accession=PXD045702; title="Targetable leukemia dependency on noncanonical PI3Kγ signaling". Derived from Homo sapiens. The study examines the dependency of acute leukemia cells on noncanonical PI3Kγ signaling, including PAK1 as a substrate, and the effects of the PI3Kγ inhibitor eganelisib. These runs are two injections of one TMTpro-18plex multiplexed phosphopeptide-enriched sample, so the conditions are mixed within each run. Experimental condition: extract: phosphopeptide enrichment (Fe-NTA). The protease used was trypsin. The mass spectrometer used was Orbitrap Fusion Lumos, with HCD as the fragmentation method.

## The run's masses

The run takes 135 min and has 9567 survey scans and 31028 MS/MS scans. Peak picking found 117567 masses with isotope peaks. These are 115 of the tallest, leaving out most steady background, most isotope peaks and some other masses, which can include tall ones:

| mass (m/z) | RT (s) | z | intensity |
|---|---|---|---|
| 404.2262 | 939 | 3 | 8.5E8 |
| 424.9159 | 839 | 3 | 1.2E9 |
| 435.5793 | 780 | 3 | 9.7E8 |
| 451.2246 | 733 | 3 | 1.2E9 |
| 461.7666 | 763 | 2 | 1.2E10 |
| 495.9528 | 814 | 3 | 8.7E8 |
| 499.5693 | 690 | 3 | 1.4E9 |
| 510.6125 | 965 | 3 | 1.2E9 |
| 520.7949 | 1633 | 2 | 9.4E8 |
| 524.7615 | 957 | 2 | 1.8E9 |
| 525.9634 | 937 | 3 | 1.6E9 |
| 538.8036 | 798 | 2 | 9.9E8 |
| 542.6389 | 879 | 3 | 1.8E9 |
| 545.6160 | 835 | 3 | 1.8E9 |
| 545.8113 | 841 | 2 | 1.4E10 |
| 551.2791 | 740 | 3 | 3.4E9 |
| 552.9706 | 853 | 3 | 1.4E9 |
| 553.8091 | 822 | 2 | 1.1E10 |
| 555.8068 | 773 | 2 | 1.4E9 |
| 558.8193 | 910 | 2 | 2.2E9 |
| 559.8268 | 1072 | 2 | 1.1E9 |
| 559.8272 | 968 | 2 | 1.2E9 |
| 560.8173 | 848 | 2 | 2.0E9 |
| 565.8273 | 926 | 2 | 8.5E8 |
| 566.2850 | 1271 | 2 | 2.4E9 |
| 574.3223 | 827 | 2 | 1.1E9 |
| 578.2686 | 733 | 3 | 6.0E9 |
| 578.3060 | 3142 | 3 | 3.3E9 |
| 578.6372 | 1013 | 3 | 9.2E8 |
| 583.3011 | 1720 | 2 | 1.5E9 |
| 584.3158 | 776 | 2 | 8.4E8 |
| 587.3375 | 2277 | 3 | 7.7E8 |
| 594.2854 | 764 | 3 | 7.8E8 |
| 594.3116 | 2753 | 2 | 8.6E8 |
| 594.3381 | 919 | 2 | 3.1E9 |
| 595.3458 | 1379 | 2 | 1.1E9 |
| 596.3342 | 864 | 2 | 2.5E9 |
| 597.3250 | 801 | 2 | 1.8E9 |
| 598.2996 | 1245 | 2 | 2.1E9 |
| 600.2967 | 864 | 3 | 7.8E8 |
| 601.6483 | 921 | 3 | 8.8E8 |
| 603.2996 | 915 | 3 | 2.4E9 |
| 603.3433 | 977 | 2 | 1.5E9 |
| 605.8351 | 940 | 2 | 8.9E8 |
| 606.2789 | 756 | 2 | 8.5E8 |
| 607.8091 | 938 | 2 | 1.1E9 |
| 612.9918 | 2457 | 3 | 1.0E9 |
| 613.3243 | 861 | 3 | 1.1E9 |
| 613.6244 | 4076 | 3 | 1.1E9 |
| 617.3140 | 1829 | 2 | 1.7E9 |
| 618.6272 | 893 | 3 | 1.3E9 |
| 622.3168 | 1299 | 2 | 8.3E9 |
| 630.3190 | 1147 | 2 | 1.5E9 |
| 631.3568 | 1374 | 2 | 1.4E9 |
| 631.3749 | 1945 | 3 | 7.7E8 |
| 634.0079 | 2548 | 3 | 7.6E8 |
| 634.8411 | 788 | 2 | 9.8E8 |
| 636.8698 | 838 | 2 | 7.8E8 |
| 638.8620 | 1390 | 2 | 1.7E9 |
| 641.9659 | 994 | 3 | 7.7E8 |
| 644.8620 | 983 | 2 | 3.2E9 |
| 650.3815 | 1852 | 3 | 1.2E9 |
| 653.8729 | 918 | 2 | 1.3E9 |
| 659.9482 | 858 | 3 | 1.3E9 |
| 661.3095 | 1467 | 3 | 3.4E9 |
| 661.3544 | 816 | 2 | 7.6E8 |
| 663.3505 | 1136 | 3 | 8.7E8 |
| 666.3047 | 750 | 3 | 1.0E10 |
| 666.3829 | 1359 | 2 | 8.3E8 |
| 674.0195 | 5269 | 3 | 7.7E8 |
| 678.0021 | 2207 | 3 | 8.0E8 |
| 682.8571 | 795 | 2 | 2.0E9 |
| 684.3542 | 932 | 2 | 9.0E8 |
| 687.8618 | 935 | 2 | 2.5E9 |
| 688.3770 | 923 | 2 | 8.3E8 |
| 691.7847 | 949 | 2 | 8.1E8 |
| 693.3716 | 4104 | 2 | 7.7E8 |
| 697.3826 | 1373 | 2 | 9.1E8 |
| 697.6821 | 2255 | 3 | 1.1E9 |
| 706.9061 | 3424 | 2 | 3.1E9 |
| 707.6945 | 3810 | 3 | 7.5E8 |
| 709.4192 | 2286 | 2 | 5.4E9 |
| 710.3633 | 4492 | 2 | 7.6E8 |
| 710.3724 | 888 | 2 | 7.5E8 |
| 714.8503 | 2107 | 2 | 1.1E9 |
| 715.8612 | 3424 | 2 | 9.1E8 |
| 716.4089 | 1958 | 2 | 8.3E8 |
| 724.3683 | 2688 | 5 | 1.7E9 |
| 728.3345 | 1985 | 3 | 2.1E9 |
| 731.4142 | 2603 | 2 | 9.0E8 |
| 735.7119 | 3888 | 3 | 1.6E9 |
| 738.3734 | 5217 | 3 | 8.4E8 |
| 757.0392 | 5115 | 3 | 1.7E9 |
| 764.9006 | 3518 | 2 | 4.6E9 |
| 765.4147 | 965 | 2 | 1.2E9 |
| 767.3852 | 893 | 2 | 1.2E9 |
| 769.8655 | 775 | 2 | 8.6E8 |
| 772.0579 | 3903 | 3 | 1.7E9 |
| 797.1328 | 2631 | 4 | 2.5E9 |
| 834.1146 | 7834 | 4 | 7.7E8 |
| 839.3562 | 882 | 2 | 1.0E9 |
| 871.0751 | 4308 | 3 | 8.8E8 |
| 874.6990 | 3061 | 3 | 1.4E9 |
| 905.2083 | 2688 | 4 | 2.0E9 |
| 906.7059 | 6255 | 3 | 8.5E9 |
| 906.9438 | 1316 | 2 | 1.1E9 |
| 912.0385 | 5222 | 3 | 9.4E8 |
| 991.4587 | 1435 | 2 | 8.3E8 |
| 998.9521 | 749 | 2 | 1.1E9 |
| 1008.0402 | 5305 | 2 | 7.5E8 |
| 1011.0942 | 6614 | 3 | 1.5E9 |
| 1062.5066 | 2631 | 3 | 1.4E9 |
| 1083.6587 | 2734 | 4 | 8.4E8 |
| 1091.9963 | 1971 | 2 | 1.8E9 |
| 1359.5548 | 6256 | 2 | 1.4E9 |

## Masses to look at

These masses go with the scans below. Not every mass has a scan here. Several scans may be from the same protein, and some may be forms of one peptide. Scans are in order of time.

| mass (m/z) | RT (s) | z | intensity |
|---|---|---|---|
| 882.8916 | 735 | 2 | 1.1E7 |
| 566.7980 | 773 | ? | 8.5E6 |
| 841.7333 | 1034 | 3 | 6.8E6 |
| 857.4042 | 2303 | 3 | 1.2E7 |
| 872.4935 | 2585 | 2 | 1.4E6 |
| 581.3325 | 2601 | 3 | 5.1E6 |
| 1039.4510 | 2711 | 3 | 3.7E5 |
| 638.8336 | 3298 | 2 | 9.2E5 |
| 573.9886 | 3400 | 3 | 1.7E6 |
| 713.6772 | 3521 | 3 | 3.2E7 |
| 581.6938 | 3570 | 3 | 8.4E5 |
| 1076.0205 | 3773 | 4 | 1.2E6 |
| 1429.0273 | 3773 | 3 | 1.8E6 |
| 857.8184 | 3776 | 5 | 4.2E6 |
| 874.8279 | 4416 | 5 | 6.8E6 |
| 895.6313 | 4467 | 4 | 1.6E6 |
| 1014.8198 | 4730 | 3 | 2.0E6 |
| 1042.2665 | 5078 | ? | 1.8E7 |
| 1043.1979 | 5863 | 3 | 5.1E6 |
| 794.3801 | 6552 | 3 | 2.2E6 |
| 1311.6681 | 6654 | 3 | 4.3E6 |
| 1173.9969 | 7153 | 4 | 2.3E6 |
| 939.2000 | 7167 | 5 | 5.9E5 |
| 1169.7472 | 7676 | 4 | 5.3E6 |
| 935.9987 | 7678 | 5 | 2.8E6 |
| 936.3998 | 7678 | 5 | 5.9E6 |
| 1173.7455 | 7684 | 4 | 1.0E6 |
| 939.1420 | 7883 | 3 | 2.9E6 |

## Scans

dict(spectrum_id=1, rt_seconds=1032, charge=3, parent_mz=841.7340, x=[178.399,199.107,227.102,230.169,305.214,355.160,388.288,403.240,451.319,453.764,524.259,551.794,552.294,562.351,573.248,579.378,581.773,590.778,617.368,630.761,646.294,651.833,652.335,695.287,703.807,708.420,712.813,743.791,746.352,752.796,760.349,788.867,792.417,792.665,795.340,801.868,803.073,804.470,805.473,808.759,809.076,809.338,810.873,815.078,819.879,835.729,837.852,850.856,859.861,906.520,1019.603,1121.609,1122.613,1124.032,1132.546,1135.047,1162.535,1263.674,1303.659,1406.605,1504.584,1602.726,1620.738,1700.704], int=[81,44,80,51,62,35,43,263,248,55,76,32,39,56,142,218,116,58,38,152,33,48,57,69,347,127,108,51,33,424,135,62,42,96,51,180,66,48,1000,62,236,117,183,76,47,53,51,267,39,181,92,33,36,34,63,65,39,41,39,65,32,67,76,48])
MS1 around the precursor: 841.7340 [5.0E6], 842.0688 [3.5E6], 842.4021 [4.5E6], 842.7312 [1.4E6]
Ion assignments:
y1: 451.319
y2: 579.378
y3: 708.420
y4: 805.473
y4++: 403.240
y5: 906.520
y5++: 453.764
y6: 1019.603
y8: 1263.674
b7++: 573.248
b8++: 630.761
b9++: 695.287
b10: 1504.584
b10++: 752.796
b11++: 809.338
b12++: 859.861
y2-NH3: 562.351
b3-H3PO4: 617.368
b7-H3PO4++: 524.259
b8-H3PO4: 1162.535
b8-H3PO4++: 581.773
b9-H3PO4++: 646.294
b10-H3PO4: 1406.605
b10-H3PO4++: 703.807
b10-H2O++: 743.791
b11-H3PO4++: 760.349
b12-H3PO4: 1620.738
b12-H2O: 1700.704
b12-H3PO4++: 810.873
b12-H2O++: 850.856
precursor-H3PO4+++: 809.076
precursor-H2O+++: 835.729
int TP: 199.107
int PE: 227.102
int PEQ: 355.160
whole tag: 305.214
Sequences that fit:
  (tmtpro)-S(ph)RSSNNDDEDLTPEQK(tmtpro) (0.40)
  (tmtpro)-SRS(ph)SNNDDEDLTPEQK(tmtpro) (0.35)
  (tmtpro)-SRSS(ph)NNDDEDLTPEQK(tmtpro) (0.25)
Protein: a variant or close relative of Transcription factor 4 (TCF4, P15884)

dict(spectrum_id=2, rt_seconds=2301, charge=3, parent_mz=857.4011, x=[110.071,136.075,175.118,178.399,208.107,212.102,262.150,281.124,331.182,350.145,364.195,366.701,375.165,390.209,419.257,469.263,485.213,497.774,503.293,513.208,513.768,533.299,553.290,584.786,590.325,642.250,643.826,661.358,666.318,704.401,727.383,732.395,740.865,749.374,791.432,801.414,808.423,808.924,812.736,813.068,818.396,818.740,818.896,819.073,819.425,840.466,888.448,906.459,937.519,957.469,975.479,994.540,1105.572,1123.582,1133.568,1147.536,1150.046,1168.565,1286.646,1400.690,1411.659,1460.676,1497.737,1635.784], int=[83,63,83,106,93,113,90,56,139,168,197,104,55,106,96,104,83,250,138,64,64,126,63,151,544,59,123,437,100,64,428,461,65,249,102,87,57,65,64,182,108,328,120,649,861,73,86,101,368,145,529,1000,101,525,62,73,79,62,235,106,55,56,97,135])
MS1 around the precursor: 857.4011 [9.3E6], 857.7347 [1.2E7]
Ion assignments:
y1: 175.118
y2: 262.150
y3: 390.209
y4: 503.293
y5: 590.325
y6: 727.383
y6++: 364.195
y7: 840.466
y8: 937.519
y8++: 469.263
y9: 994.540
y9++: 497.774
y10: 1123.582
y11: 1286.646
y11++: 643.826
y12: 1400.690
y13: 1497.737
y13++: 749.374
b1: 419.257
b3: 533.299
b4: 661.358
b5: 732.395
b6: 819.425
b7: 906.459
y10-H2O: 1105.572
y10-H2O++: 553.290
y13-NH3++: 740.865
b6-H2O: 801.414
b7-H2O: 888.448
b8-H3PO4: 975.479
a5: 704.401
a6: 791.432
int PN: 212.102
int PNY: 375.165
imm. H: 110.071
imm. Y: 136.075
Sequences that fit:
  (tmtpro)-NGGQASSS(ph)PNYEGPLHSLQSR (0.98)
Protein: Transcription factor 4 (TCF4, P15884)

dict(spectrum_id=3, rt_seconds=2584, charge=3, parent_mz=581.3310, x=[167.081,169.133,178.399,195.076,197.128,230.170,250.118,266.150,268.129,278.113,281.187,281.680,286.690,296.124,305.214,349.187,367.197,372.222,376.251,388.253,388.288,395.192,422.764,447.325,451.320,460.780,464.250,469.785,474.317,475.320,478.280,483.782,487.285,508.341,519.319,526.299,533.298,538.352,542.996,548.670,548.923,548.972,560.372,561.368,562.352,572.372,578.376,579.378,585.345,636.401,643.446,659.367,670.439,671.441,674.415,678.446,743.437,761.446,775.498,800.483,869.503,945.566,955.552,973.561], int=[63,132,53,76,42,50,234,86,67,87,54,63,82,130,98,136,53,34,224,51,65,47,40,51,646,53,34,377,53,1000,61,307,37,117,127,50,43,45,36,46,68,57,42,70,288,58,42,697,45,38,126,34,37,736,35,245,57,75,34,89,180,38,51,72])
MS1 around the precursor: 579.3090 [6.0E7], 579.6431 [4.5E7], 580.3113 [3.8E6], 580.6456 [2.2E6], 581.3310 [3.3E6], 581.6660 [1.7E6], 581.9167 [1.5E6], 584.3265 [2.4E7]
Ion assignments:
y1: 451.320
y2: 579.378
y3: 678.446
y4: 775.498
y4++: 388.253
b1: 376.251
b2: 475.320
b3: 572.372
b4: 671.441
b5: 800.483
y2-H2O: 561.368
y2-NH3: 562.352
y2-NH3++: 281.680
y5-H3PO4++: 422.764
y6-H3PO4: 973.561
y6-H3PO4++: 487.285
y8-H3PO4++: 585.345
b6-H3PO4: 869.503
a2: 447.325
a4: 643.446
precursor-H3PO4+++: 548.670
int VP-CO: 169.133
int VP: 197.128
whole tag: 305.214
Sequences that fit:
  (tmtpro)-AVPVES(ph)PVQK(tmtpro) (0.99)
Protein: Adenosine 3'-phospho 5'-phosphosulfate transporter 1 (SLC35B2, Q8TB61)

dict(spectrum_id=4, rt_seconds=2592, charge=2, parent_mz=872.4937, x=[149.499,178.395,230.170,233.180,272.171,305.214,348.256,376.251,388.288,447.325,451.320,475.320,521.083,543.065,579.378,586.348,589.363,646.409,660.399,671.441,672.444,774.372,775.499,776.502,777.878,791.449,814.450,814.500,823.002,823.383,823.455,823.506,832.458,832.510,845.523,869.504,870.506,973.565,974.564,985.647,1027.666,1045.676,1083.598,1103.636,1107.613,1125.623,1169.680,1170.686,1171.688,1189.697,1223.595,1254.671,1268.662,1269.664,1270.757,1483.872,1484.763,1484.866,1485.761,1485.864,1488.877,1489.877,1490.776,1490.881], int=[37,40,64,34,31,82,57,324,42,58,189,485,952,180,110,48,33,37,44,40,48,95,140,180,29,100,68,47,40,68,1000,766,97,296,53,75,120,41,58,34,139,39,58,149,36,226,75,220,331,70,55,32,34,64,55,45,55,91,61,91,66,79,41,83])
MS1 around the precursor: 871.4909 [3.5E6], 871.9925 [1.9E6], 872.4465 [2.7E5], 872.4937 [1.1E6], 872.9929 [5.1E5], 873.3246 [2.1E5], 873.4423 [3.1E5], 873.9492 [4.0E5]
Ion assignments:
y1: 451.320
y2: 579.378
y4: 775.499
b1: 376.251
b2: 475.320
b4: 671.441
y6-H3PO4: 973.565
y8-H3PO4: 1169.680
b6-H3PO4: 869.504
a1: 348.256
a2: 447.325
whole tag: 305.214
b4 M+1: 672.444
y4 M+1: 776.502
b6-H3PO4 M+1: 870.506
y6-H3PO4 M+1: 974.564
y8-H3PO4 M+1: 1170.686
y8-H3PO4 M+2: 1171.688
Sequences that fit:
  (tmtpro)-AVPVES(ph)PVQK(tmtpro) isolated at M+2 (0.99)
Protein: Adenosine 3'-phospho 5'-phosphosulfate transporter 1 (SLC35B2, Q8TB61)

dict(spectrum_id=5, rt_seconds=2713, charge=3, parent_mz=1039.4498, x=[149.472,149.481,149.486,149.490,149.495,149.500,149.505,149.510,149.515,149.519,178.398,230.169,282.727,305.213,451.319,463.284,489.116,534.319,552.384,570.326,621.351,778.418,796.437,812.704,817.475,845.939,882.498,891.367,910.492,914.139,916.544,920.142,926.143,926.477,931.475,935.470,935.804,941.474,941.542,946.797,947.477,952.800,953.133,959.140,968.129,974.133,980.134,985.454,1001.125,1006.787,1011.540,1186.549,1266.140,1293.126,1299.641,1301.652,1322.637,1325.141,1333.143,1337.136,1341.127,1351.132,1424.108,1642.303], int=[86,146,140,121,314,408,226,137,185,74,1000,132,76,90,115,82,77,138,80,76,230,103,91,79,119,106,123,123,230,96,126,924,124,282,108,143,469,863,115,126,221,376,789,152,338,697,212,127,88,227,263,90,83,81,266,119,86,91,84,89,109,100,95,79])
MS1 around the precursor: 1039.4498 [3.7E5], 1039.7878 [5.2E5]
Ion assignments:
y1: 451.319
y4: 796.437
b2: 463.284
b3: 534.319
b4: 621.351
b6: 817.475
b7: 916.544
b14++: 845.939
y4-H2O: 778.418
y12-H3PO4++: 891.367
b16-NH3++: 985.454
precursor-H3PO4+++: 1006.787
whole tag: 305.213
Sequences that fit:
  (tmtpro)-SAASPVVSSM(ox)PERAS(ph)ES(ph)S(ph)SEEK(tmtpro) (0.45)
  (tmtpro)-SAASPVVSSM(ox)PERASES(ph)S(ph)S(ph)EEK(tmtpro) (0.15)
  (tmtpro)-SAASPVVSSM(ox)PERAS(ph)ESS(ph)S(ph)EEK(tmtpro) (0.05)
Protein: Protein SON (SON, P18583), if the peptide is right

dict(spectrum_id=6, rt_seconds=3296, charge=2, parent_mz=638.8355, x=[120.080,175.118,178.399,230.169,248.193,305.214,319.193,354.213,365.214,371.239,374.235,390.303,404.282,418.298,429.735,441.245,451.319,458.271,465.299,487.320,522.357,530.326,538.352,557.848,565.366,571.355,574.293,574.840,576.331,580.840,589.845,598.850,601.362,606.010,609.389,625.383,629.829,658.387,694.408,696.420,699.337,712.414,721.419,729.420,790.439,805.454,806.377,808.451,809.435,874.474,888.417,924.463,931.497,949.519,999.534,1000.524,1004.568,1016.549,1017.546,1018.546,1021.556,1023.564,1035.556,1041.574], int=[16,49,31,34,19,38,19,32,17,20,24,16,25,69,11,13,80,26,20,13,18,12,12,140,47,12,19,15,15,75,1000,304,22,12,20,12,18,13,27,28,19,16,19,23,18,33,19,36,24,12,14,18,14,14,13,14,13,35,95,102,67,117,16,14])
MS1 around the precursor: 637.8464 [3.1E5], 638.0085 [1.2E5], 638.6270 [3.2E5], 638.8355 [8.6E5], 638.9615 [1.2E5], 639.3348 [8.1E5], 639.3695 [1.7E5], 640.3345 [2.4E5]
Ion assignments:
y1: 175.118
y3: 371.239
y4: 458.271
y5: 571.355
y6: 658.387
y7: 805.454
y3-NH3: 354.213
y4-NH3: 441.245
b4-H3PO4: 721.419
b5-H3PO4: 808.451
b5-H2O: 888.417
b7-H3PO4: 1004.568
precursor-H3PO4++: 589.845
precursor-H2O++: 629.829
imm. F: 120.080
whole tag: 305.214
Sequences that fit:
  (tmtpro)-S(ph)FSISPVR (0.99)
Protein: Protein SON (SON, P18583)

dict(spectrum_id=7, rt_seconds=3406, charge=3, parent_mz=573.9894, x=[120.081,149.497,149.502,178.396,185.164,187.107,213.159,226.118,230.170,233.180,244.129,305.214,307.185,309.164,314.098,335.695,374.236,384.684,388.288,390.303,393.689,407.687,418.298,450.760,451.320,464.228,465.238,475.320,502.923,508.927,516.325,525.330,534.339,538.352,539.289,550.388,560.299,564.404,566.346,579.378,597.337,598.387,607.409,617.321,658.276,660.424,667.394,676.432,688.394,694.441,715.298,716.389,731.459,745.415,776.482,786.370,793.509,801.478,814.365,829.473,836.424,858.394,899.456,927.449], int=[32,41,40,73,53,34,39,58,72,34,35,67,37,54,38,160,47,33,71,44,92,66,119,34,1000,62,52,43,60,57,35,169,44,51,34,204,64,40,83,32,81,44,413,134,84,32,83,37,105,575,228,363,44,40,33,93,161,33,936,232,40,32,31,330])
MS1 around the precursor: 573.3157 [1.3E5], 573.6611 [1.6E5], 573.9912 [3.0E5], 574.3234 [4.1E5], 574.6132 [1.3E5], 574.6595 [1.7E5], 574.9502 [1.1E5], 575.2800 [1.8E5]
Ion assignments:
y1: 451.320
y2: 550.388
y3: 607.409
y4: 694.441
y5: 793.509
b3: 658.276
b4: 715.298
b5: 814.365
b6: 927.449
y4-H2O: 676.432
y5-NH3: 776.482
b3-H3PO4: 560.299
b4-H3PO4: 617.321
b5-H3PO4: 716.389
b6-H3PO4: 829.473
a5: 786.370
a6: 899.456
int VI-CO: 185.164
int VS: 187.107
int VI: 213.159
int VSG-H2O: 226.118
int VSG: 244.129
whole tag: 305.214
Sequences that fit:
  (tmtpro)-S(ph)ADGVIVSGVK(tmtpro) (0.99)
Protein: Sorting nexin-6 (SNX6, Q9UNH7)

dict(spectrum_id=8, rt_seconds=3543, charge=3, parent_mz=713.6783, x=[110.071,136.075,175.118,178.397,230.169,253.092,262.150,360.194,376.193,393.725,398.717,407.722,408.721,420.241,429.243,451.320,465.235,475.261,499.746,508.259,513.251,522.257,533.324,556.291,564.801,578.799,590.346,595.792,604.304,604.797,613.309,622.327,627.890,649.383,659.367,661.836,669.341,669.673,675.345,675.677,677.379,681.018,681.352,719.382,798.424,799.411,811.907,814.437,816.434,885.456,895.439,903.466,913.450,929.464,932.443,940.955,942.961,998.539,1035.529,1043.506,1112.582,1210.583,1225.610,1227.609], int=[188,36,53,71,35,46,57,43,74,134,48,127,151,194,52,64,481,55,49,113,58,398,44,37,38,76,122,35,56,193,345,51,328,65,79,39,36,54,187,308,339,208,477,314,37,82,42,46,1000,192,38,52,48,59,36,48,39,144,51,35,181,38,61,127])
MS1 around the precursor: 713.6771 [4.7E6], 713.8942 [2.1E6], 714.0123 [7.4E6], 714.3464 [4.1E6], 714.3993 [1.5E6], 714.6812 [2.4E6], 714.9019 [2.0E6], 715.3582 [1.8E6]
Ion assignments:
y1: 175.118
y2: 262.150
y3: 376.193
y4: 475.261
y5: 622.327
y6: 719.382
y6++: 360.194
y7: 816.434
y7++: 408.721
b1: 420.241
b2: 533.324
b3: 590.346
b4: 677.379
b5: 814.437
b5++: 407.722
b6: 929.464
b6++: 465.235
b7: 1043.506
b7++: 522.257
b8++: 578.799
y7-H2O: 798.424
y7-NH3: 799.411
y8-H3PO4: 885.456
y9-H3PO4: 998.539
y10-H3PO4: 1112.582
y11-H3PO4: 1227.609
b4-H2O: 659.367
b5-H2O++: 398.717
b7-H2O++: 513.251
b9-H3PO4: 1225.610
b9-H3PO4++: 613.309
b10-H3PO4++: 661.836
a4: 649.383
precursor-H3PO4+++: 681.018
int HD: 253.092
imm. H: 110.071
precursor-H3PO4+++ M+1: 681.352
Sequences that fit:
  (tmtpro)-DLGSHDNLS(ph)PPFVNSR (0.99)
Protein: Transcription factor 4 (TCF4, P15884)

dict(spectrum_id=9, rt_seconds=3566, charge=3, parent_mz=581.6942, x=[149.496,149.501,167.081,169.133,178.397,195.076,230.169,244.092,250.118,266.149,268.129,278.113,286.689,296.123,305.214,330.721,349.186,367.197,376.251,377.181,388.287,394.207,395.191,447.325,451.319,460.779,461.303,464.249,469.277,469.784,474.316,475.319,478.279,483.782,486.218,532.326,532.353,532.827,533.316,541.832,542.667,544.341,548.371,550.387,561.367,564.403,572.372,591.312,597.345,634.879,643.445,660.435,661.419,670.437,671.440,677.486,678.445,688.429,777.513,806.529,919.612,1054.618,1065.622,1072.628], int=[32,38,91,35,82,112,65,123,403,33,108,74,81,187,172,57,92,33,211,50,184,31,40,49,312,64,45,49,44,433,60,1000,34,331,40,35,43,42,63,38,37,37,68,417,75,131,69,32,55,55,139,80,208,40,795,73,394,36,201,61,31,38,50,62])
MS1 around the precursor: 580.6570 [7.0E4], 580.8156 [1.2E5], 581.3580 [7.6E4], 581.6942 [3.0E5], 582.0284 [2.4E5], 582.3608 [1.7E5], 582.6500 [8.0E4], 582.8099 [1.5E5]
Compared with scan 3, the neutral mass is about 1.09 Da heavier. Shared peaks include scan 3's b1, b2, b3 and b4.
Ion assignments:
y2: 550.387
y3: 678.445
y4: 777.513
y7: 1072.628
y9++: 634.879
b1: 376.251
b2: 475.319
b3: 572.372
b4: 671.440
b8: 1065.622
y3-H2O: 660.435
y3-NH3: 661.419
y7-H2O: 1054.618
a2: 447.325
a4: 643.445
int S(-h2o)P: 167.081
int S(-h2o)PV: 266.149
int ES(-h2o)P-H2O: 278.113
int ES(-h2o)P: 296.123
int S(-h2o)PVQ: 394.207
int PVES(-h2o): 395.191
int QK(tmtpro): 561.367
int PVES(-h2o)PV: 591.312
whole tag: 305.214
Sequences that fit:
  (tmtpro)-AVPVES(-h2o)PVQK(tmtpro)V (0.80)
  (tmtpro)-AVPVE(-h2o)SPVQK(tmtpro)V (0.05)
Protein: Adenosine 3'-phospho 5'-phosphosulfate transporter 1 (SLC35B2, Q8TB61)

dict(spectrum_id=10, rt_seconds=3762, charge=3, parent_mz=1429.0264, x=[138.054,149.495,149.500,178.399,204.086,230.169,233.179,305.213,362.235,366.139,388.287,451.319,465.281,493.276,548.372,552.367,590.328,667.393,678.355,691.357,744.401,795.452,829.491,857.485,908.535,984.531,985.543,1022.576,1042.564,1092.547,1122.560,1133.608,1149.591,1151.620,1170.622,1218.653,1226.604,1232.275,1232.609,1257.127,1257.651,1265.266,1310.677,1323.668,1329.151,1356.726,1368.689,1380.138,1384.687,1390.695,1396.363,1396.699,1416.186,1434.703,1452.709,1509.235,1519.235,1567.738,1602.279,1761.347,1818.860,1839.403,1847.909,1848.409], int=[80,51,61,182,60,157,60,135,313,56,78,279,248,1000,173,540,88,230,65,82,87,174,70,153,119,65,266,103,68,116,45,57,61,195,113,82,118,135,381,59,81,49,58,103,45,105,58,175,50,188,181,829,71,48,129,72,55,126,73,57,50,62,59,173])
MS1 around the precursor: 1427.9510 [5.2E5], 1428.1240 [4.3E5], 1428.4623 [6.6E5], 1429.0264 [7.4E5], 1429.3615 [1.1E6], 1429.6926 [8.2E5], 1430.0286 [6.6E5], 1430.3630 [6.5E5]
Ion assignments:
y1: 451.319
y2: 552.367
y3: 667.393
y4: 795.452
y5: 908.535
y6: 1022.576
y7: 1151.620
y9: 1323.668
y10: 1452.709
y11: 1567.738
b1: 362.235
b2: 493.276
b3: 590.328
b5: 744.401
b6: 857.485
b7: 985.543
b8: 1042.564
b9: 1170.622
b10: 1257.651
b11: 1356.726
b19++: 1218.653
y7-H2O: 1133.608
y10-H2O: 1434.703
y14-H3PO4++: 1092.547
y17-H3PO4++: 1257.127
y19-H3PO4++: 1329.151
y21-H3PO4++: 1416.186
y23-H3PO4++: 1509.235
y30-H3PO4++: 1847.909
b21-H3PO4++: 1310.677
a2: 465.281
a6: 829.491
precursor-H3PO4+++: 1396.363
whole tag: 305.213
precursor-H3PO4+++ M+1: 1396.699
y30-H3PO4++ M+1: 1848.409
Sequences that fit:
  (tmtpro)-GMPPGLQGQSVSSGSSEIK(tmtpro)S(ph)DDEGDENLQDTK(tmtpro) (0.90)
  (tmtpro)-GMPPGLQGQSVSSGSS(ph)EIK(tmtpro)SDDEGDENLQDTK(tmtpro) (0.05)
Protein: Transcription factor 4 (TCF4, P15884)

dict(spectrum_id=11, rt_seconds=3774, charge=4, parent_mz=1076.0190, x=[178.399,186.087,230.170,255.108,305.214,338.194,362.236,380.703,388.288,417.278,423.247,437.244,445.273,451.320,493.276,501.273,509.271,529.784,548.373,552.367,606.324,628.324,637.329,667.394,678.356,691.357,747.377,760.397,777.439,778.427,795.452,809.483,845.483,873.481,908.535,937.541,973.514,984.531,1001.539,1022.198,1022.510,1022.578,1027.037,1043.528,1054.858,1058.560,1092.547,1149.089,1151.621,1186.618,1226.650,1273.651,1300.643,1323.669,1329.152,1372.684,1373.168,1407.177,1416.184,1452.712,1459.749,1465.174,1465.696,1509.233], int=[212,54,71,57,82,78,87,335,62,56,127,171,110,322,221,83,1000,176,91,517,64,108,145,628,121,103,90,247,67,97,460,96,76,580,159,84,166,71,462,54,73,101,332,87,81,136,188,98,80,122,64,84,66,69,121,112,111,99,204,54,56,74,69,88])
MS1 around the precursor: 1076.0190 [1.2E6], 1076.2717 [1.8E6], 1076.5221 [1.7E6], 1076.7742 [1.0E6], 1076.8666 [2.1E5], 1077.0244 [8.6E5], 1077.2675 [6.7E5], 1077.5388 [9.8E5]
Against scan 10, the neutral mass is about 15.99 Da heavier. Shared peaks include that scan's y2, y3, y4, y5, y6, y7, y9 and y10. Moved by the same mass: scan 10's b2 to 509.271, b3 to 606.324, b5 to 760.397, b6 to 873.481, b7 to 1001.539.
Ion assignments:
y1: 451.320
y2: 552.367
y3: 667.394
y4: 795.452
y5: 908.535
y6: 1022.578
y7: 1151.621
y9: 1323.669
y10: 1452.712
y21++: 1465.174
b1: 362.236
b2: 509.271
b3: 606.324
b5: 760.397
b6: 873.481
b7: 1001.539
b8: 1058.560
b9: 1186.618
b10: 1273.651
b12: 1459.749
b19++: 1226.650
y4-H2O: 777.439
y4-NH3: 778.427
y14-H3PO4++: 1092.547
y15-H3PO4++: 1149.089
y18-H3PO4++: 1300.643
y19-H3PO4++: 1329.152
b2-CH4SO: 445.273
b6-CH4SO: 809.483
b7-CH4SO: 937.541
b22-H2O++: 1416.184
a6: 845.483
int QG: 186.087
int PPGLQ: 493.276
whole tag: 305.214
Sequences that fit:
  (tmtpro)-GM(ox)PPGLQGQSVSSGSSEIK(tmtpro)S(ph)DDEGDENLQDTK(tmtpro) (0.95)
Protein: Transcription factor 4 (TCF4, P15884)

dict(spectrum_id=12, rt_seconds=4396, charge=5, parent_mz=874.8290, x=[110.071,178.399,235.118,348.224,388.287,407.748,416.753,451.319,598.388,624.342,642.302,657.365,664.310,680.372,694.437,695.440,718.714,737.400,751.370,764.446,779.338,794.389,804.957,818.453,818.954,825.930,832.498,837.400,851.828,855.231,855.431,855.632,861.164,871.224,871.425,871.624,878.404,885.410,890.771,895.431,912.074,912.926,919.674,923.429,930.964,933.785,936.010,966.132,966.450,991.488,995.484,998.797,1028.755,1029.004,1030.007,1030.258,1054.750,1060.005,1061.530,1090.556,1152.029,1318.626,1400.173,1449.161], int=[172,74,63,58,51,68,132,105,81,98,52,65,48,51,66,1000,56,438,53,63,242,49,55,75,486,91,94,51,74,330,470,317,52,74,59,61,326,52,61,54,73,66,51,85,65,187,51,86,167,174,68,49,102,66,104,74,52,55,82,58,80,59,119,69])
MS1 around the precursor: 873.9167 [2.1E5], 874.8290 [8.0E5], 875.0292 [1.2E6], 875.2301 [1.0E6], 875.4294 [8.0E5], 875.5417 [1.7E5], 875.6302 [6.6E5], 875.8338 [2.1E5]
Ion assignments:
y1: 451.319
y2: 598.388
y3: 695.440
y3++: 348.224
y4: 832.498
y4++: 416.753
y9++: 737.400
y12++: 930.964
y13++: 995.484
y14++: 1060.005
y19+++: 912.074
b3: 664.310
b4: 779.338
b5: 878.404
b6: 991.488
b7: 1090.556
b9++: 818.954
b11++: 936.010
b11+++: 624.342
b12+++: 657.365
b14+++: 751.370
b15+++: 794.389
b16+++: 837.400
b18+++: 923.429
b19++: 1449.161
b19+++: 966.450
b20+++: 998.797
y16-H3PO4++: 1152.029
y19-H3PO4++: 1318.626
b19-H3PO4++: 1400.173
precursor-H3PO4^5: 855.231
precursor-H2O^5: 871.224
precursor-NH3^5: 871.425
int PH: 235.118
int PPFYH: 642.302
imm. H: 110.071
precursor-H3PO4^5 M+1: 855.431
precursor-H3PO4^5 M+2: 855.632
precursor-NH3^5 M+1: 871.624
Sequences that fit:
  (tmtpro)-EDDDVIVNK(tmtpro)PHVS(ph)DEEEEEPPFYHHPFK(tmtpro) (0.99)
Protein: Protein SON (SON, P18583)

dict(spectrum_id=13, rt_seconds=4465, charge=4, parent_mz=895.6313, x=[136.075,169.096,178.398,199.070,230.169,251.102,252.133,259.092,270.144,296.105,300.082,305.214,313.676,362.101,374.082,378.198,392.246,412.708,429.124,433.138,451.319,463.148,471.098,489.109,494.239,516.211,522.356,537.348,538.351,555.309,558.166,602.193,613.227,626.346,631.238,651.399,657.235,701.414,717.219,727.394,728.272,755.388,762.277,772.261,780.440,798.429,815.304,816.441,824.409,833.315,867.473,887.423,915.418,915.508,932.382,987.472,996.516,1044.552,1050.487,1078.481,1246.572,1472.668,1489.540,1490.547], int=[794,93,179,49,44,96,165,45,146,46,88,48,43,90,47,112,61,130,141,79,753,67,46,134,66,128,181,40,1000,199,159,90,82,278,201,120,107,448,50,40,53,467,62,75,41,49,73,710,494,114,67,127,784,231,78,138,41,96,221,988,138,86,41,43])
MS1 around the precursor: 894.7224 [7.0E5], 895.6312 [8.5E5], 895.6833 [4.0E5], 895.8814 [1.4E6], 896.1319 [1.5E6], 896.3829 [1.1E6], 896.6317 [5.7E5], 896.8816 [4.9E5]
Ion assignments:
y1: 451.319
y2: 538.351
y3: 701.414
y4: 816.441
y5: 915.508
y6: 1044.552
b1: 392.246
b2: 555.309
b3: 626.346
b4: 755.388
b5: 915.418
b6: 1078.481
b8: 1246.572
y4-H2O: 798.429
y10-H3PO4: 1472.668
a4: 727.394
a5: 887.423
a6: 1050.487
int PA: 169.096
int YS: 251.102
int PAT-H2O: 252.133
int EE: 259.092
int PAT: 270.144
int MDD: 362.101
int DDMA: 433.138
int TMDD: 463.148
int PATMD: 516.211
int PATMDD: 631.238
imm. Y: 136.075
whole tag: 305.214
Sequences that fit:
  (tmtpro)-SYAEC(cam)YPATMDDMAVDS(ph)DEEVDYSK(tmtpro) (0.80)
  (tmtpro)-SYAEC(cam)YPAT(ph)MDDMAVDSDEEVDYSK(tmtpro) (0.15)
Protein: Protein Red (IK, Q13123)

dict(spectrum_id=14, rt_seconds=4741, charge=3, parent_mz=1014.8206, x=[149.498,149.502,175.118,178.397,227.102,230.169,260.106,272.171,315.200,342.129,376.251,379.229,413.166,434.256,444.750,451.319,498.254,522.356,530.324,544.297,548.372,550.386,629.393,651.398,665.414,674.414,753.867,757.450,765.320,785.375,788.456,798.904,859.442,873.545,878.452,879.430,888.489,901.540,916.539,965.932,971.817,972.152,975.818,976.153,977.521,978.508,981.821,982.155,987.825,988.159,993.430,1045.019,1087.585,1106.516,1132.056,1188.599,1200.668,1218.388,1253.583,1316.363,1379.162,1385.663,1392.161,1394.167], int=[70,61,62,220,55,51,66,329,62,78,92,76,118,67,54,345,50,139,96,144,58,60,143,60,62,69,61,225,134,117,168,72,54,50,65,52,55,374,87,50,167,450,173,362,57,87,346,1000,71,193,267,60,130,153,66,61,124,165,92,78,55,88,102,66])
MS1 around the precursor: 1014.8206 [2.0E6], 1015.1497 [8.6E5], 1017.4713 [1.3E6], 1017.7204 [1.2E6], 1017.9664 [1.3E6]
Ion assignments: no ion series assigned
Sequences that fit: no reliable match

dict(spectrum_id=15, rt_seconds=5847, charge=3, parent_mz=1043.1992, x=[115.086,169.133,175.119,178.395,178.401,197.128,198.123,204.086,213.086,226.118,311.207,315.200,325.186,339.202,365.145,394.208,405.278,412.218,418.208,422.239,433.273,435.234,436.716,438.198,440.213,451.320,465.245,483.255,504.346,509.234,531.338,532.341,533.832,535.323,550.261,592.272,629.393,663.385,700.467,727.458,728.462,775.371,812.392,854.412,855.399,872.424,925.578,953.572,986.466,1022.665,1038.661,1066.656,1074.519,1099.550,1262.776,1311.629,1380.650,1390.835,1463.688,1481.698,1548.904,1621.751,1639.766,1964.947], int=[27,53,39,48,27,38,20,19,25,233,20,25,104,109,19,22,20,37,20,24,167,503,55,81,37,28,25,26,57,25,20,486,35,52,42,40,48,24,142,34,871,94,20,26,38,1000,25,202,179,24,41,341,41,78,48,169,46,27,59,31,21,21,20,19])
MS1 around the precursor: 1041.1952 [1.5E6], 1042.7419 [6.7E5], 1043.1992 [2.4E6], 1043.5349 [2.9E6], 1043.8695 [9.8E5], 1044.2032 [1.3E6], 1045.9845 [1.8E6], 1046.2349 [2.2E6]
Ion assignments:
y1: 175.119
y3: 435.234
y4: 550.261
y6: 775.371
y7: 872.424
y7++: 436.716
y8: 986.466
y9: 1099.550
y11: 1311.629
b1: 433.273
b2: 532.341
b3: 629.393
b4: 728.462
b6: 953.572
b7: 1066.656
b9: 1262.776
b10: 1390.835
b12: 1548.904
y3-NH3: 418.208
y7-H2O: 854.412
y7-NH3: 855.399
y12-H3PO4: 1380.650
y13-H3PO4: 1481.698
y15-H3PO4: 1639.766
a1: 405.278
a2: 504.346
a4: 700.467
a6: 925.578
a7: 1038.661
int VP-CO: 169.133
int VP: 197.128
int PQ-CO: 198.123
int PD: 213.086
int PQ: 226.118
int VPQ: 325.186
int PQL: 339.202
int PVQS: 412.218
int PVPQ: 422.239
int PPQD: 438.198
int PDLN: 440.213
int PVQSA: 483.255
int PVPQL: 535.323
int PQLPVQ: 663.385
Sequences that fit:
  (tmtpro)-QVPVPQLPVQSATS(ph)PDLNPPQDPYR (0.98)
Protein: Transcription factor 4 (TCF4, P15884)

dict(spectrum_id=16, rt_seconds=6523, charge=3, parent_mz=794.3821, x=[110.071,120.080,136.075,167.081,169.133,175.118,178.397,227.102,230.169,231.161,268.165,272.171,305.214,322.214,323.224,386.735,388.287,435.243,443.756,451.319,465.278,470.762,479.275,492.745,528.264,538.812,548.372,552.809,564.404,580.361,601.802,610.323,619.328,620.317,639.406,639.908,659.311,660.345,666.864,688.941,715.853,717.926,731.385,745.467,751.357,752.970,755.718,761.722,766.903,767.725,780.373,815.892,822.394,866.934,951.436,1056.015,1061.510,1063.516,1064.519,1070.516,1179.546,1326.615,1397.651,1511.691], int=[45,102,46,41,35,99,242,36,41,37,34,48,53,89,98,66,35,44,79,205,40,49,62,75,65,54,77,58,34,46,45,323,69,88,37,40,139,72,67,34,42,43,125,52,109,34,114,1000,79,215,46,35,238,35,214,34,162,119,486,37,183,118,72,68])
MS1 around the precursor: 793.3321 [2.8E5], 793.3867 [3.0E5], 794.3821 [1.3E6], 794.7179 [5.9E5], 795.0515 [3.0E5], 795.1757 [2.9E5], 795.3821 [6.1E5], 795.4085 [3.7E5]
Ion assignments:
y1: 175.118
y5: 620.317
y6: 751.357
y7: 822.394
y8: 951.436
y9: 1064.519
y10: 1179.546
y11: 1326.615
y12: 1397.651
y13: 1511.691
b1++: 231.161
b5++: 492.745
b6++: 528.264
b7++: 601.802
b8++: 659.311
b9++: 715.853
b10++: 780.373
b11++: 815.892
b3-H3PO4++: 322.214
b4-H3PO4++: 386.735
b5-H3PO4++: 443.756
b6-H3PO4++: 479.275
b7-H3PO4++: 552.809
b8-H3PO4++: 610.323
b9-H3PO4++: 666.864
b10-H3PO4++: 731.385
b11-H3PO4++: 766.903
precursor-H3PO4+++: 761.722
imm. F: 120.080
whole tag: 305.214
Sequences that fit:
  (tmtpro)-RLS(ph)ENAFDLEAMSMLNR (0.99)
Protein: Protein SON (SON, P18583)

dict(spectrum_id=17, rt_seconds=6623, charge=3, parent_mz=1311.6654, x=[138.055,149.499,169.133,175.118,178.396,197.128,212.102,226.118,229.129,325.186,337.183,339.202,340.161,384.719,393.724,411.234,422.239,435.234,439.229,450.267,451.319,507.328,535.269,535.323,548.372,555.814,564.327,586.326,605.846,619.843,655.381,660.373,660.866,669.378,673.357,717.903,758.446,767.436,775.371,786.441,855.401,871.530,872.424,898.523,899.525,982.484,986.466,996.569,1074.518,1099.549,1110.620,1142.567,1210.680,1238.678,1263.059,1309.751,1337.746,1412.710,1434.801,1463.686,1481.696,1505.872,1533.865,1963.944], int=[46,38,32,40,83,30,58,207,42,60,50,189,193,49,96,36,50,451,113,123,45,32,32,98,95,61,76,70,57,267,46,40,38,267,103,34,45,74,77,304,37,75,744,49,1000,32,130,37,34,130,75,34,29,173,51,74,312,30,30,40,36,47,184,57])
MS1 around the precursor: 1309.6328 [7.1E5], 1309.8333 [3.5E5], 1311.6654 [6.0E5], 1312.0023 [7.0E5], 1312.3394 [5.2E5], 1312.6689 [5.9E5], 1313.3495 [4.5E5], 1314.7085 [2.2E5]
Compared with scan 15, this peptide measures about 805.40 Da heavier. The peaks in common include scan 15's y1, y3, y6, y7, y8 and y9. Shifted by that mass: scan 15's b1 to 1238.678 (b9 here), b2 to 1337.746 (b10 here), b3 to 1434.801 (b11 here), b4 to 1533.865 (b12 here).
Ion assignments:
y1: 175.118
y3: 435.234
y6: 775.371
y7: 872.424
y8: 986.466
y9: 1099.549
b3: 586.326
b4: 673.357
b4++: 337.183
b5: 786.441
b5++: 393.724
b6: 899.525
b6++: 450.267
b7: 996.569
b8: 1110.620
b8++: 555.814
b9: 1238.678
b9++: 619.843
b10: 1337.746
b10++: 669.378
b11: 1434.801
b11++: 717.903
b12: 1533.865
b12++: 767.436
y7-NH3: 855.401
y13-H3PO4: 1481.696
y18-H3PO4: 1963.944
y18-H3PO4++: 982.484
b5-H2O++: 384.719
b10-H2O++: 660.373
b10-NH3++: 660.866
a5: 758.446
a6: 871.530
a9: 1210.680
a10: 1309.751
a12: 1505.872
int VP-CO: 169.133
int VP: 197.128
int PN: 212.102
int PQ: 226.118
int LPN: 325.186
int PQL: 339.202
int PNQ: 340.161
int PVPQ: 422.239
int PNQV: 439.229
int PVPQL: 535.323
Sequences that fit:
  (tmtpro)-GSHSLLPNQVPVPQLPVQSATS(ph)PDLNPPQDPYR (0.80)
  (tmtpro)-GSHSLLPNQVPVPQLPVQSAT(ph)SPDLNPPQDPYR (0.10)
  (tmtpro)-GSHSLLPNQVPVPQLPVQS(ph)ATSPDLNPPQDPYR (0.05)
Protein: Transcription factor 4 (TCF4, P15884)

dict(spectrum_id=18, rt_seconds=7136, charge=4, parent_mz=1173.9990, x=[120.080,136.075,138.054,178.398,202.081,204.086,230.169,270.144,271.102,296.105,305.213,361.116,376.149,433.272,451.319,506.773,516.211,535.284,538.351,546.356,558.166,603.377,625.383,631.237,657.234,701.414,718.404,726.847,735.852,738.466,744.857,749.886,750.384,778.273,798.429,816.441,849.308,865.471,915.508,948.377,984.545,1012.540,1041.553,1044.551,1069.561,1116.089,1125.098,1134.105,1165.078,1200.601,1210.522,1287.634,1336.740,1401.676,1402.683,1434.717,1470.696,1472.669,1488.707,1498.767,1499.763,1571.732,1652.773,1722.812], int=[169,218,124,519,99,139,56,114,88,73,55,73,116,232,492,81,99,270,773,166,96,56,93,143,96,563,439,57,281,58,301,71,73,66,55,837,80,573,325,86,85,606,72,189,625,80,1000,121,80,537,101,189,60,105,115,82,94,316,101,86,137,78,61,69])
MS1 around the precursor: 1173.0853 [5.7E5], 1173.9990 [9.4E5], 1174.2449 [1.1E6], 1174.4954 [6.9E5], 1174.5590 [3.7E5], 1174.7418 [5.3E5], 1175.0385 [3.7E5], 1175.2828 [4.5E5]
Ion assignments:
y1: 451.319
y2: 538.351
y3: 701.414
y4: 816.441
y5: 915.508
y6: 1044.551
b1: 433.272
b2: 546.356
b3: 603.377
b4: 718.404
b5: 865.471
b6: 1012.540
b7: 1069.561
b8: 1200.601
b9: 1287.634
b10: 1401.676
b11: 1488.707
b13: 1722.812
y4-H2O: 798.429
y10-H3PO4: 1472.669
y11-H3PO4: 1571.732
y19-H3PO4++: 1210.522
b11-H2O: 1470.696
a6: 984.545
int SN: 202.081
int PAT: 270.144
int AEC(cam): 361.116
imm. F: 120.080
imm. Y: 136.075
whole tag: 305.213
b10 M+1: 1402.683
Sequences that fit:
  (tmtpro)-QLGDFFGMSNSYAEC(cam)YPATM(ox)DDMAVDS(ph)DEEVDYSK(tmtpro) isolated at M+1 (0.55)
  (tmtpro)-QLGDFFGMSNSYAEC(cam)YPATMDDM(ox)AVDS(ph)DEEVDYSK(tmtpro) isolated at M+1 (0.45)
Protein: Protein Red (IK, Q13123)

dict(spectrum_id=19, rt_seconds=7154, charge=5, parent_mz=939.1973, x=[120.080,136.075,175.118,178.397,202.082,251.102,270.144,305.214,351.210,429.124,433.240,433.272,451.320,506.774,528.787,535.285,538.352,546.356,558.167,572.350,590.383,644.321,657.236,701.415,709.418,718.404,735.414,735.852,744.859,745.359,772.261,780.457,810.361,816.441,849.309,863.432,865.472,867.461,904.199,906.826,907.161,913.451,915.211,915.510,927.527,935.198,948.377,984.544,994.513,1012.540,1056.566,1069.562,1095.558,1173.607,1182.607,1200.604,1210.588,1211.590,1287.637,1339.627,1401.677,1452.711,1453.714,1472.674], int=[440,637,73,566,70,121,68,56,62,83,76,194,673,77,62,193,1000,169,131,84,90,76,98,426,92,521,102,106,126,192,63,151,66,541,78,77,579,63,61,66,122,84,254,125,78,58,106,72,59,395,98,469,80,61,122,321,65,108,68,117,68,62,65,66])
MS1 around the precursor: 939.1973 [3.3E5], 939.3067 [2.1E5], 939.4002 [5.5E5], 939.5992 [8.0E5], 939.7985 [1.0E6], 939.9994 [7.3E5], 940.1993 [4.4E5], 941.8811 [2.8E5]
Ion assignments:
y1: 451.320
y2: 538.352
y3: 701.415
y3++: 351.210
y4: 816.441
y5: 915.510
b1: 433.272
b2: 546.356
b4: 718.404
b5: 865.472
b6: 1012.540
b7: 1069.562
b8: 1200.604
b9: 1287.637
b10: 1401.677
y10-H3PO4: 1472.674
a6: 984.544
int SN: 202.082
int SY: 251.102
int PAT: 270.144
imm. F: 120.080
imm. Y: 136.075
whole tag: 305.214
Sequences that fit:
  (tmtpro)-QLGDFFGMSNSYAEC(cam)YPATM(ox)DDMAVDS(ph)DEEVDYSK(tmtpro) (0.65)
  (tmtpro)-QLGDFFGMSNS(ph)YAEC(cam)YPATM(ox)DDMAVDSDEEVDYSK(tmtpro) (0.10)
  (tmtpro)-QLGDFFGMSNSYAEC(cam)YPAT(ph)M(ox)DDMAVDSDEEVDYSK(tmtpro) (0.05)
Protein: Protein Red (IK, Q13123)

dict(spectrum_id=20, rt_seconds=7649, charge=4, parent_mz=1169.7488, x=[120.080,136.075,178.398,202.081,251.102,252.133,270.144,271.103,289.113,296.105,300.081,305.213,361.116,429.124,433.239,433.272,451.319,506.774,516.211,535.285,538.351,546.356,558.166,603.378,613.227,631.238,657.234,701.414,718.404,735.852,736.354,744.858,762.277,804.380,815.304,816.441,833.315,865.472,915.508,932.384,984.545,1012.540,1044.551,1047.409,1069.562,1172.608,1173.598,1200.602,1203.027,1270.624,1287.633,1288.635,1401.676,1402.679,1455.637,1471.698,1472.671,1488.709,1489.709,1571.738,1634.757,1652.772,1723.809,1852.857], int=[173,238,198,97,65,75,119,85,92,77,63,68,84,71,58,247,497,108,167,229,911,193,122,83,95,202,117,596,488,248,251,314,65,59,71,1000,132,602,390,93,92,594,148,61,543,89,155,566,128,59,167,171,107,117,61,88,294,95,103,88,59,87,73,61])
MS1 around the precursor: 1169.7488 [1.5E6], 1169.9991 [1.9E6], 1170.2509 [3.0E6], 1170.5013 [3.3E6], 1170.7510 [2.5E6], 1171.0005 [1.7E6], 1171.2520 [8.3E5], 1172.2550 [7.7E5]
Ion assignments:
y1: 451.319
y2: 538.351
y3: 701.414
y4: 816.441
y5: 915.508
y6: 1044.551
y7: 1173.598
b1: 433.272
b2: 546.356
b3: 603.378
b4: 718.404
b5: 865.472
b6: 1012.540
b7: 1069.562
b8: 1200.602
b9: 1287.633
b10: 1401.676
b11: 1488.709
y10-H3PO4: 1472.671
y11-H3PO4: 1571.738
b12-NH3: 1634.757
a6: 984.545
a8: 1172.608
int SN: 202.081
int SY: 251.102
int PAT-H2O: 252.133
int PAT: 270.144
int SNS-H2O: 271.103
int SNS: 289.113
int AEC(cam): 361.116
int PATMD: 516.211
int PATMDD: 631.238
imm. F: 120.080
imm. Y: 136.075
whole tag: 305.213
b9 M+1: 1288.635
b10 M+1: 1402.679
b11 M+1: 1489.709
Sequences that fit:
  (tmtpro)-QLGDFFGMSNSYAEC(cam)YPATMDDMAVDS(ph)DEEVDYSK(tmtpro) (0.98)
Protein: Protein Red (IK, Q13123)

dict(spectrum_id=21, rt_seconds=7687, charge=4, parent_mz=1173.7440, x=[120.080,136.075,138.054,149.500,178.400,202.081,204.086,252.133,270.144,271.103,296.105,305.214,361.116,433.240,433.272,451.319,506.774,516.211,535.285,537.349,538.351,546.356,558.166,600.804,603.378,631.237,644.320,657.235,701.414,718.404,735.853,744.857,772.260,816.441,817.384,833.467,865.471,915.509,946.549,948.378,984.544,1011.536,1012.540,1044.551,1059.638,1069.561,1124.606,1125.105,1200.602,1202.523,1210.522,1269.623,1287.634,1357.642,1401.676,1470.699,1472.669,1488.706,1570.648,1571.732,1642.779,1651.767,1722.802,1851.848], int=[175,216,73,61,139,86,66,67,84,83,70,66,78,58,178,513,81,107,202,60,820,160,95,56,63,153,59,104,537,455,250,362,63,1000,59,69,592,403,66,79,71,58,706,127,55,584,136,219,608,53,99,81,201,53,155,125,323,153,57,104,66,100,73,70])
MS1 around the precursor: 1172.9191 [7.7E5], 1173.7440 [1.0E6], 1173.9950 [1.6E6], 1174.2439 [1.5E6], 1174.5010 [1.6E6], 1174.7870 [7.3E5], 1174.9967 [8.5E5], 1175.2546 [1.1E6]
Against scan 20, the neutral mass is about 15.98 Da heavier. Shared peaks include scan 20's b10, b11, y1, y2, y3, y4, y5 and y6.
Ion assignments:
y1: 451.319
y2: 538.351
y3: 701.414
y4: 816.441
y5: 915.509
y6: 1044.551
y10: 1570.648
b1: 433.272
b2: 546.356
b3: 603.378
b4: 718.404
b5: 865.471
b6: 1012.540
b7: 1069.561
b8: 1200.602
b9: 1287.634
b10: 1401.676
b11: 1488.706
b12: 1651.767
b13: 1722.802
b14: 1851.848
y9-H3PO4: 1357.642
y10-H3PO4: 1472.669
y11-H3PO4: 1571.732
y12-H3PO4: 1642.779
y19-H3PO4++: 1210.522
b9-H2O: 1269.623
b11-H2O: 1470.699
a6: 984.544
int SN: 202.081
int PAT-H2O: 252.133
int PAT: 270.144
int AEC(cam): 361.116
imm. F: 120.080
imm. Y: 136.075
whole tag: 305.214
Sequences that fit:
  (tmtpro)-QLGDFFGMSNSYAEC(cam)YPATM(ox)DDMAVDS(ph)DEEVDYSK(tmtpro) (0.55)
  (tmtpro)-QLGDFFGMSNSYAEC(cam)YPATMDDM(ox)AVDS(ph)DEEVDYSK(tmtpro) (0.40)
Protein: Protein Red (IK, Q13123)

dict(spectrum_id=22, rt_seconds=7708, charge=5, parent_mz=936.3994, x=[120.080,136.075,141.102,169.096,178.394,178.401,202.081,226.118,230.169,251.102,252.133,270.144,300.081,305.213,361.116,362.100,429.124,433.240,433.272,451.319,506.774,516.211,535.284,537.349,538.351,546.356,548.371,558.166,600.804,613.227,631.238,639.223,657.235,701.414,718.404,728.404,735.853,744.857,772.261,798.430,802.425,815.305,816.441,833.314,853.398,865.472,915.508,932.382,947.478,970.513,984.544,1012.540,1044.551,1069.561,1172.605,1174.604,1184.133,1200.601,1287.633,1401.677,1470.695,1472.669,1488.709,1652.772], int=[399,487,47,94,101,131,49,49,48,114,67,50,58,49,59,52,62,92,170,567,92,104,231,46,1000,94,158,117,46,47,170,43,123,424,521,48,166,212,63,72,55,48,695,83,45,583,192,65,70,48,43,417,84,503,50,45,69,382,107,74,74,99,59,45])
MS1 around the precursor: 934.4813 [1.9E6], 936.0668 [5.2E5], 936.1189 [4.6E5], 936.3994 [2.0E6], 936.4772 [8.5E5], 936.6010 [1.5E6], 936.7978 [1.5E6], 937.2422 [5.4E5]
Ion assignments:
y1: 451.319
y2: 538.351
y3: 701.414
y4: 816.441
y5: 915.508
y6: 1044.551
b1: 433.272
b2: 546.356
b4: 718.404
b5: 865.472
b6: 1012.540
b7: 1069.561
b8: 1200.601
b9: 1287.633
b10: 1401.677
b11: 1488.709
y4-H2O: 798.430
y10-H3PO4: 1472.669
b11-H2O: 1470.695
a6: 984.544
a8: 1172.605
int PA-CO: 141.102
int PA: 169.096
int SN: 202.081
int SY: 251.102
int PAT-H2O: 252.133
int PAT: 270.144
int AEC(cam): 361.116
int MDD: 362.100
int PATMD: 516.211
int PATMDD: 631.238
imm. F: 120.080
imm. Y: 136.075
whole tag: 305.213
Sequences that fit:
  (tmtpro)-QLGDFFGMSNSYAEC(cam)YPATMDDMAVDS(ph)DEEVDYSK(tmtpro) isolated at M+2 (0.85)
  (tmtpro)-QLGDFFGMSNSYAEC(cam)YPAT(ph)MDDMAVDSDEEVDYSK(tmtpro) isolated at M+2 (0.05)
Protein: Protein Red (IK, Q13123)

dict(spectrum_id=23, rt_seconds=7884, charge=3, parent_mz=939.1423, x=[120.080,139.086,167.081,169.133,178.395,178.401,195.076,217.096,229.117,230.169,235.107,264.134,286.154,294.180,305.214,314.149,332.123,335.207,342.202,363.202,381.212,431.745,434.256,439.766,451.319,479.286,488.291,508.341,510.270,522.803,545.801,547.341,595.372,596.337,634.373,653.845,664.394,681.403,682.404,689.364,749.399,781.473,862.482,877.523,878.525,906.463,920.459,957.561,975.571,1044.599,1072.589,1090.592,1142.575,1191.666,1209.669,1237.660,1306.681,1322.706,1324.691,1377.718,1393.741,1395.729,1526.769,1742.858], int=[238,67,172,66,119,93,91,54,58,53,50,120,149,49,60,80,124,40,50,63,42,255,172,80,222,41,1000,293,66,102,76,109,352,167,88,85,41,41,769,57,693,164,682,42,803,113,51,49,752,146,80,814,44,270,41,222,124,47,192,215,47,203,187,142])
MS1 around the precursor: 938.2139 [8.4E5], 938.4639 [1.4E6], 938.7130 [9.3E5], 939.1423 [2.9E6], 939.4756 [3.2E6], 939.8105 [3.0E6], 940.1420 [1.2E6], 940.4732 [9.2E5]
Ion assignments:
y1: 451.319
y2: 508.341
y3: 595.372
y4: 682.404
y5: 781.473
y6: 878.525
y6++: 439.766
y7++: 488.291
y8: 1142.575
b1: 434.256
b2: 547.341
b3: 634.373
b4: 749.399
b5: 862.482
b6: 975.571
b7: 1090.592
b8: 1237.660
b9: 1324.691
b10: 1395.729
b11: 1526.769
y4-H2O: 664.394
y7-H2O++: 479.286
y8-H3PO4: 1044.599
y8-H3PO4++: 522.803
y9-H3PO4: 1191.666
y9-H3PO4++: 596.337
y10-H3PO4: 1322.706
y11-H3PO4: 1393.741
b6-H2O: 957.561
b7-H2O: 1072.589
b9-H2O: 1306.681
b10-H2O: 1377.718
b13-H3PO4: 1742.858
a8: 1209.669
int FS-H2O: 217.096
int DL: 229.117
int FS: 235.107
int PPV: 294.180
int DLL: 342.202
int PPVS: 381.212
imm. F: 120.080
whole tag: 305.214
Sequences that fit:
  (tmtpro)-ELSDLLDFSAMFS(ph)PPVSSGK(tmtpro) (0.99)
Protein: Transcription factor 4 (TCF4, P15884)

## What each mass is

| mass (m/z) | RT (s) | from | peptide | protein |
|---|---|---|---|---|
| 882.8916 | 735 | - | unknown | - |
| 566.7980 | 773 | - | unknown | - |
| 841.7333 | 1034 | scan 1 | (tmtpro)-S(ph)RSSNNDDEDLTPEQK(tmtpro) (site uncertain) | a variant or close relative of TCF4 |
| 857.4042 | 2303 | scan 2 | (tmtpro)-NGGQASSS(ph)PNYEGPLHSLQSR | TCF4 |
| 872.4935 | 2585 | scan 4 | (tmtpro)-AVPVES(ph)PVQK(tmtpro) isolated at M+2 | SLC35B2 |
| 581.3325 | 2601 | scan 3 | (tmtpro)-AVPVES(ph)PVQK(tmtpro) | SLC35B2 |
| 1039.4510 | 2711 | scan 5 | (tmtpro)-SAASPVVSSM(ox)PERAS(ph)ES(ph)S(ph)SEEK(tmtpro) (only a guess) | SON, if the peptide is right |
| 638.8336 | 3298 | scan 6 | (tmtpro)-S(ph)FSISPVR | SON |
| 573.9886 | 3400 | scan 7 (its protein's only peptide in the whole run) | (tmtpro)-S(ph)ADGVIVSGVK(tmtpro) | SNX6 (rests on one peptide) |
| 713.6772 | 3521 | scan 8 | (tmtpro)-DLGSHDNLS(ph)PPFVNSR | TCF4 |
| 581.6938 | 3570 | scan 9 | (tmtpro)-AVPVES(-h2o)PVQK(tmtpro)V (site uncertain) | SLC35B2 |
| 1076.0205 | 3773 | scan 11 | (tmtpro)-GM(ox)PPGLQGQSVSSGSSEIK(tmtpro)S(ph)DDEGDENLQDTK(tmtpro) | TCF4 |
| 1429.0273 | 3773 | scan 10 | (tmtpro)-GMPPGLQGQSVSSGSSEIK(tmtpro)S(ph)DDEGDENLQDTK(tmtpro) (site uncertain) | TCF4 |
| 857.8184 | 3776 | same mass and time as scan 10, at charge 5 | (tmtpro)-GMPPGLQGQSVSSGSSEIK(tmtpro)S(ph)DDEGDENLQDTK(tmtpro) (site uncertain) | TCF4 |
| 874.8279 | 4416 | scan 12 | (tmtpro)-EDDDVIVNK(tmtpro)PHVS(ph)DEEEEEPPFYHHPFK(tmtpro) | SON |
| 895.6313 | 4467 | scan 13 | (tmtpro)-SYAEC(cam)YPATMDDMAVDS(ph)DEEVDYSK(tmtpro) (site uncertain) | IK |
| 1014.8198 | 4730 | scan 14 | unknown | - |
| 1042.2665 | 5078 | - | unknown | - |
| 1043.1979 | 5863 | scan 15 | (tmtpro)-QVPVPQLPVQSATS(ph)PDLNPPQDPYR | TCF4 |
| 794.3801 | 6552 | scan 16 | (tmtpro)-RLS(ph)ENAFDLEAMSMLNR | SON |
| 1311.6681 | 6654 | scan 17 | (tmtpro)-GSHSLLPNQVPVPQLPVQSATS(ph)PDLNPPQDPYR (site uncertain) | TCF4 |
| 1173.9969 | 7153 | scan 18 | (tmtpro)-QLGDFFGMSNSYAEC(cam)YPATM(ox)DDMAVDS(ph)DEEVDYSK(tmtpro) isolated at M+1 (site uncertain) | IK |
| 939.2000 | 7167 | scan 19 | (tmtpro)-QLGDFFGMSNSYAEC(cam)YPATM(ox)DDMAVDS(ph)DEEVDYSK(tmtpro) (site uncertain) | IK |
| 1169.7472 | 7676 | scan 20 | (tmtpro)-QLGDFFGMSNSYAEC(cam)YPATMDDMAVDS(ph)DEEVDYSK(tmtpro) | IK |
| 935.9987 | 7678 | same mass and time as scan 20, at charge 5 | (tmtpro)-QLGDFFGMSNSYAEC(cam)YPATMDDMAVDS(ph)DEEVDYSK(tmtpro) | IK |
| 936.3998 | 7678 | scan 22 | (tmtpro)-QLGDFFGMSNSYAEC(cam)YPATMDDMAVDS(ph)DEEVDYSK(tmtpro) isolated at M+2 (site uncertain) | IK |
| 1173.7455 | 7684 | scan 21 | (tmtpro)-QLGDFFGMSNSYAEC(cam)YPATM(ox)DDMAVDS(ph)DEEVDYSK(tmtpro) (site uncertain) | IK |
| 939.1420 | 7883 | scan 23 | (tmtpro)-ELSDLLDFSAMFS(ph)PPVSSGK(tmtpro) | TCF4 |

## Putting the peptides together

- Scans 1, 2, 8, 10, 11, 15, 17 and 23: 7 peptides of Transcription factor 4 (TCF4, P15884) or of its close relatives.
- Scans 3, 4 and 9: 2 peptides of Adenosine 3'-phospho 5'-phosphosulfate transporter 1 (SLC35B2, Q8TB61). These scans cover residues 422-432 of its 432 residues.
- Scans 6, 12 and 16: 3 peptides of Protein SON (SON, P18583). These scans cover residues 2009-2016, 2117-2144 and 2236-2252 of its 2426 residues. Scan 5 may belong here too.
- Scans 13, 18, 19, 20, 21 and 22: 2 peptides of Protein Red (IK, Q13123). These scans cover residues 434-468 of its 557 residues.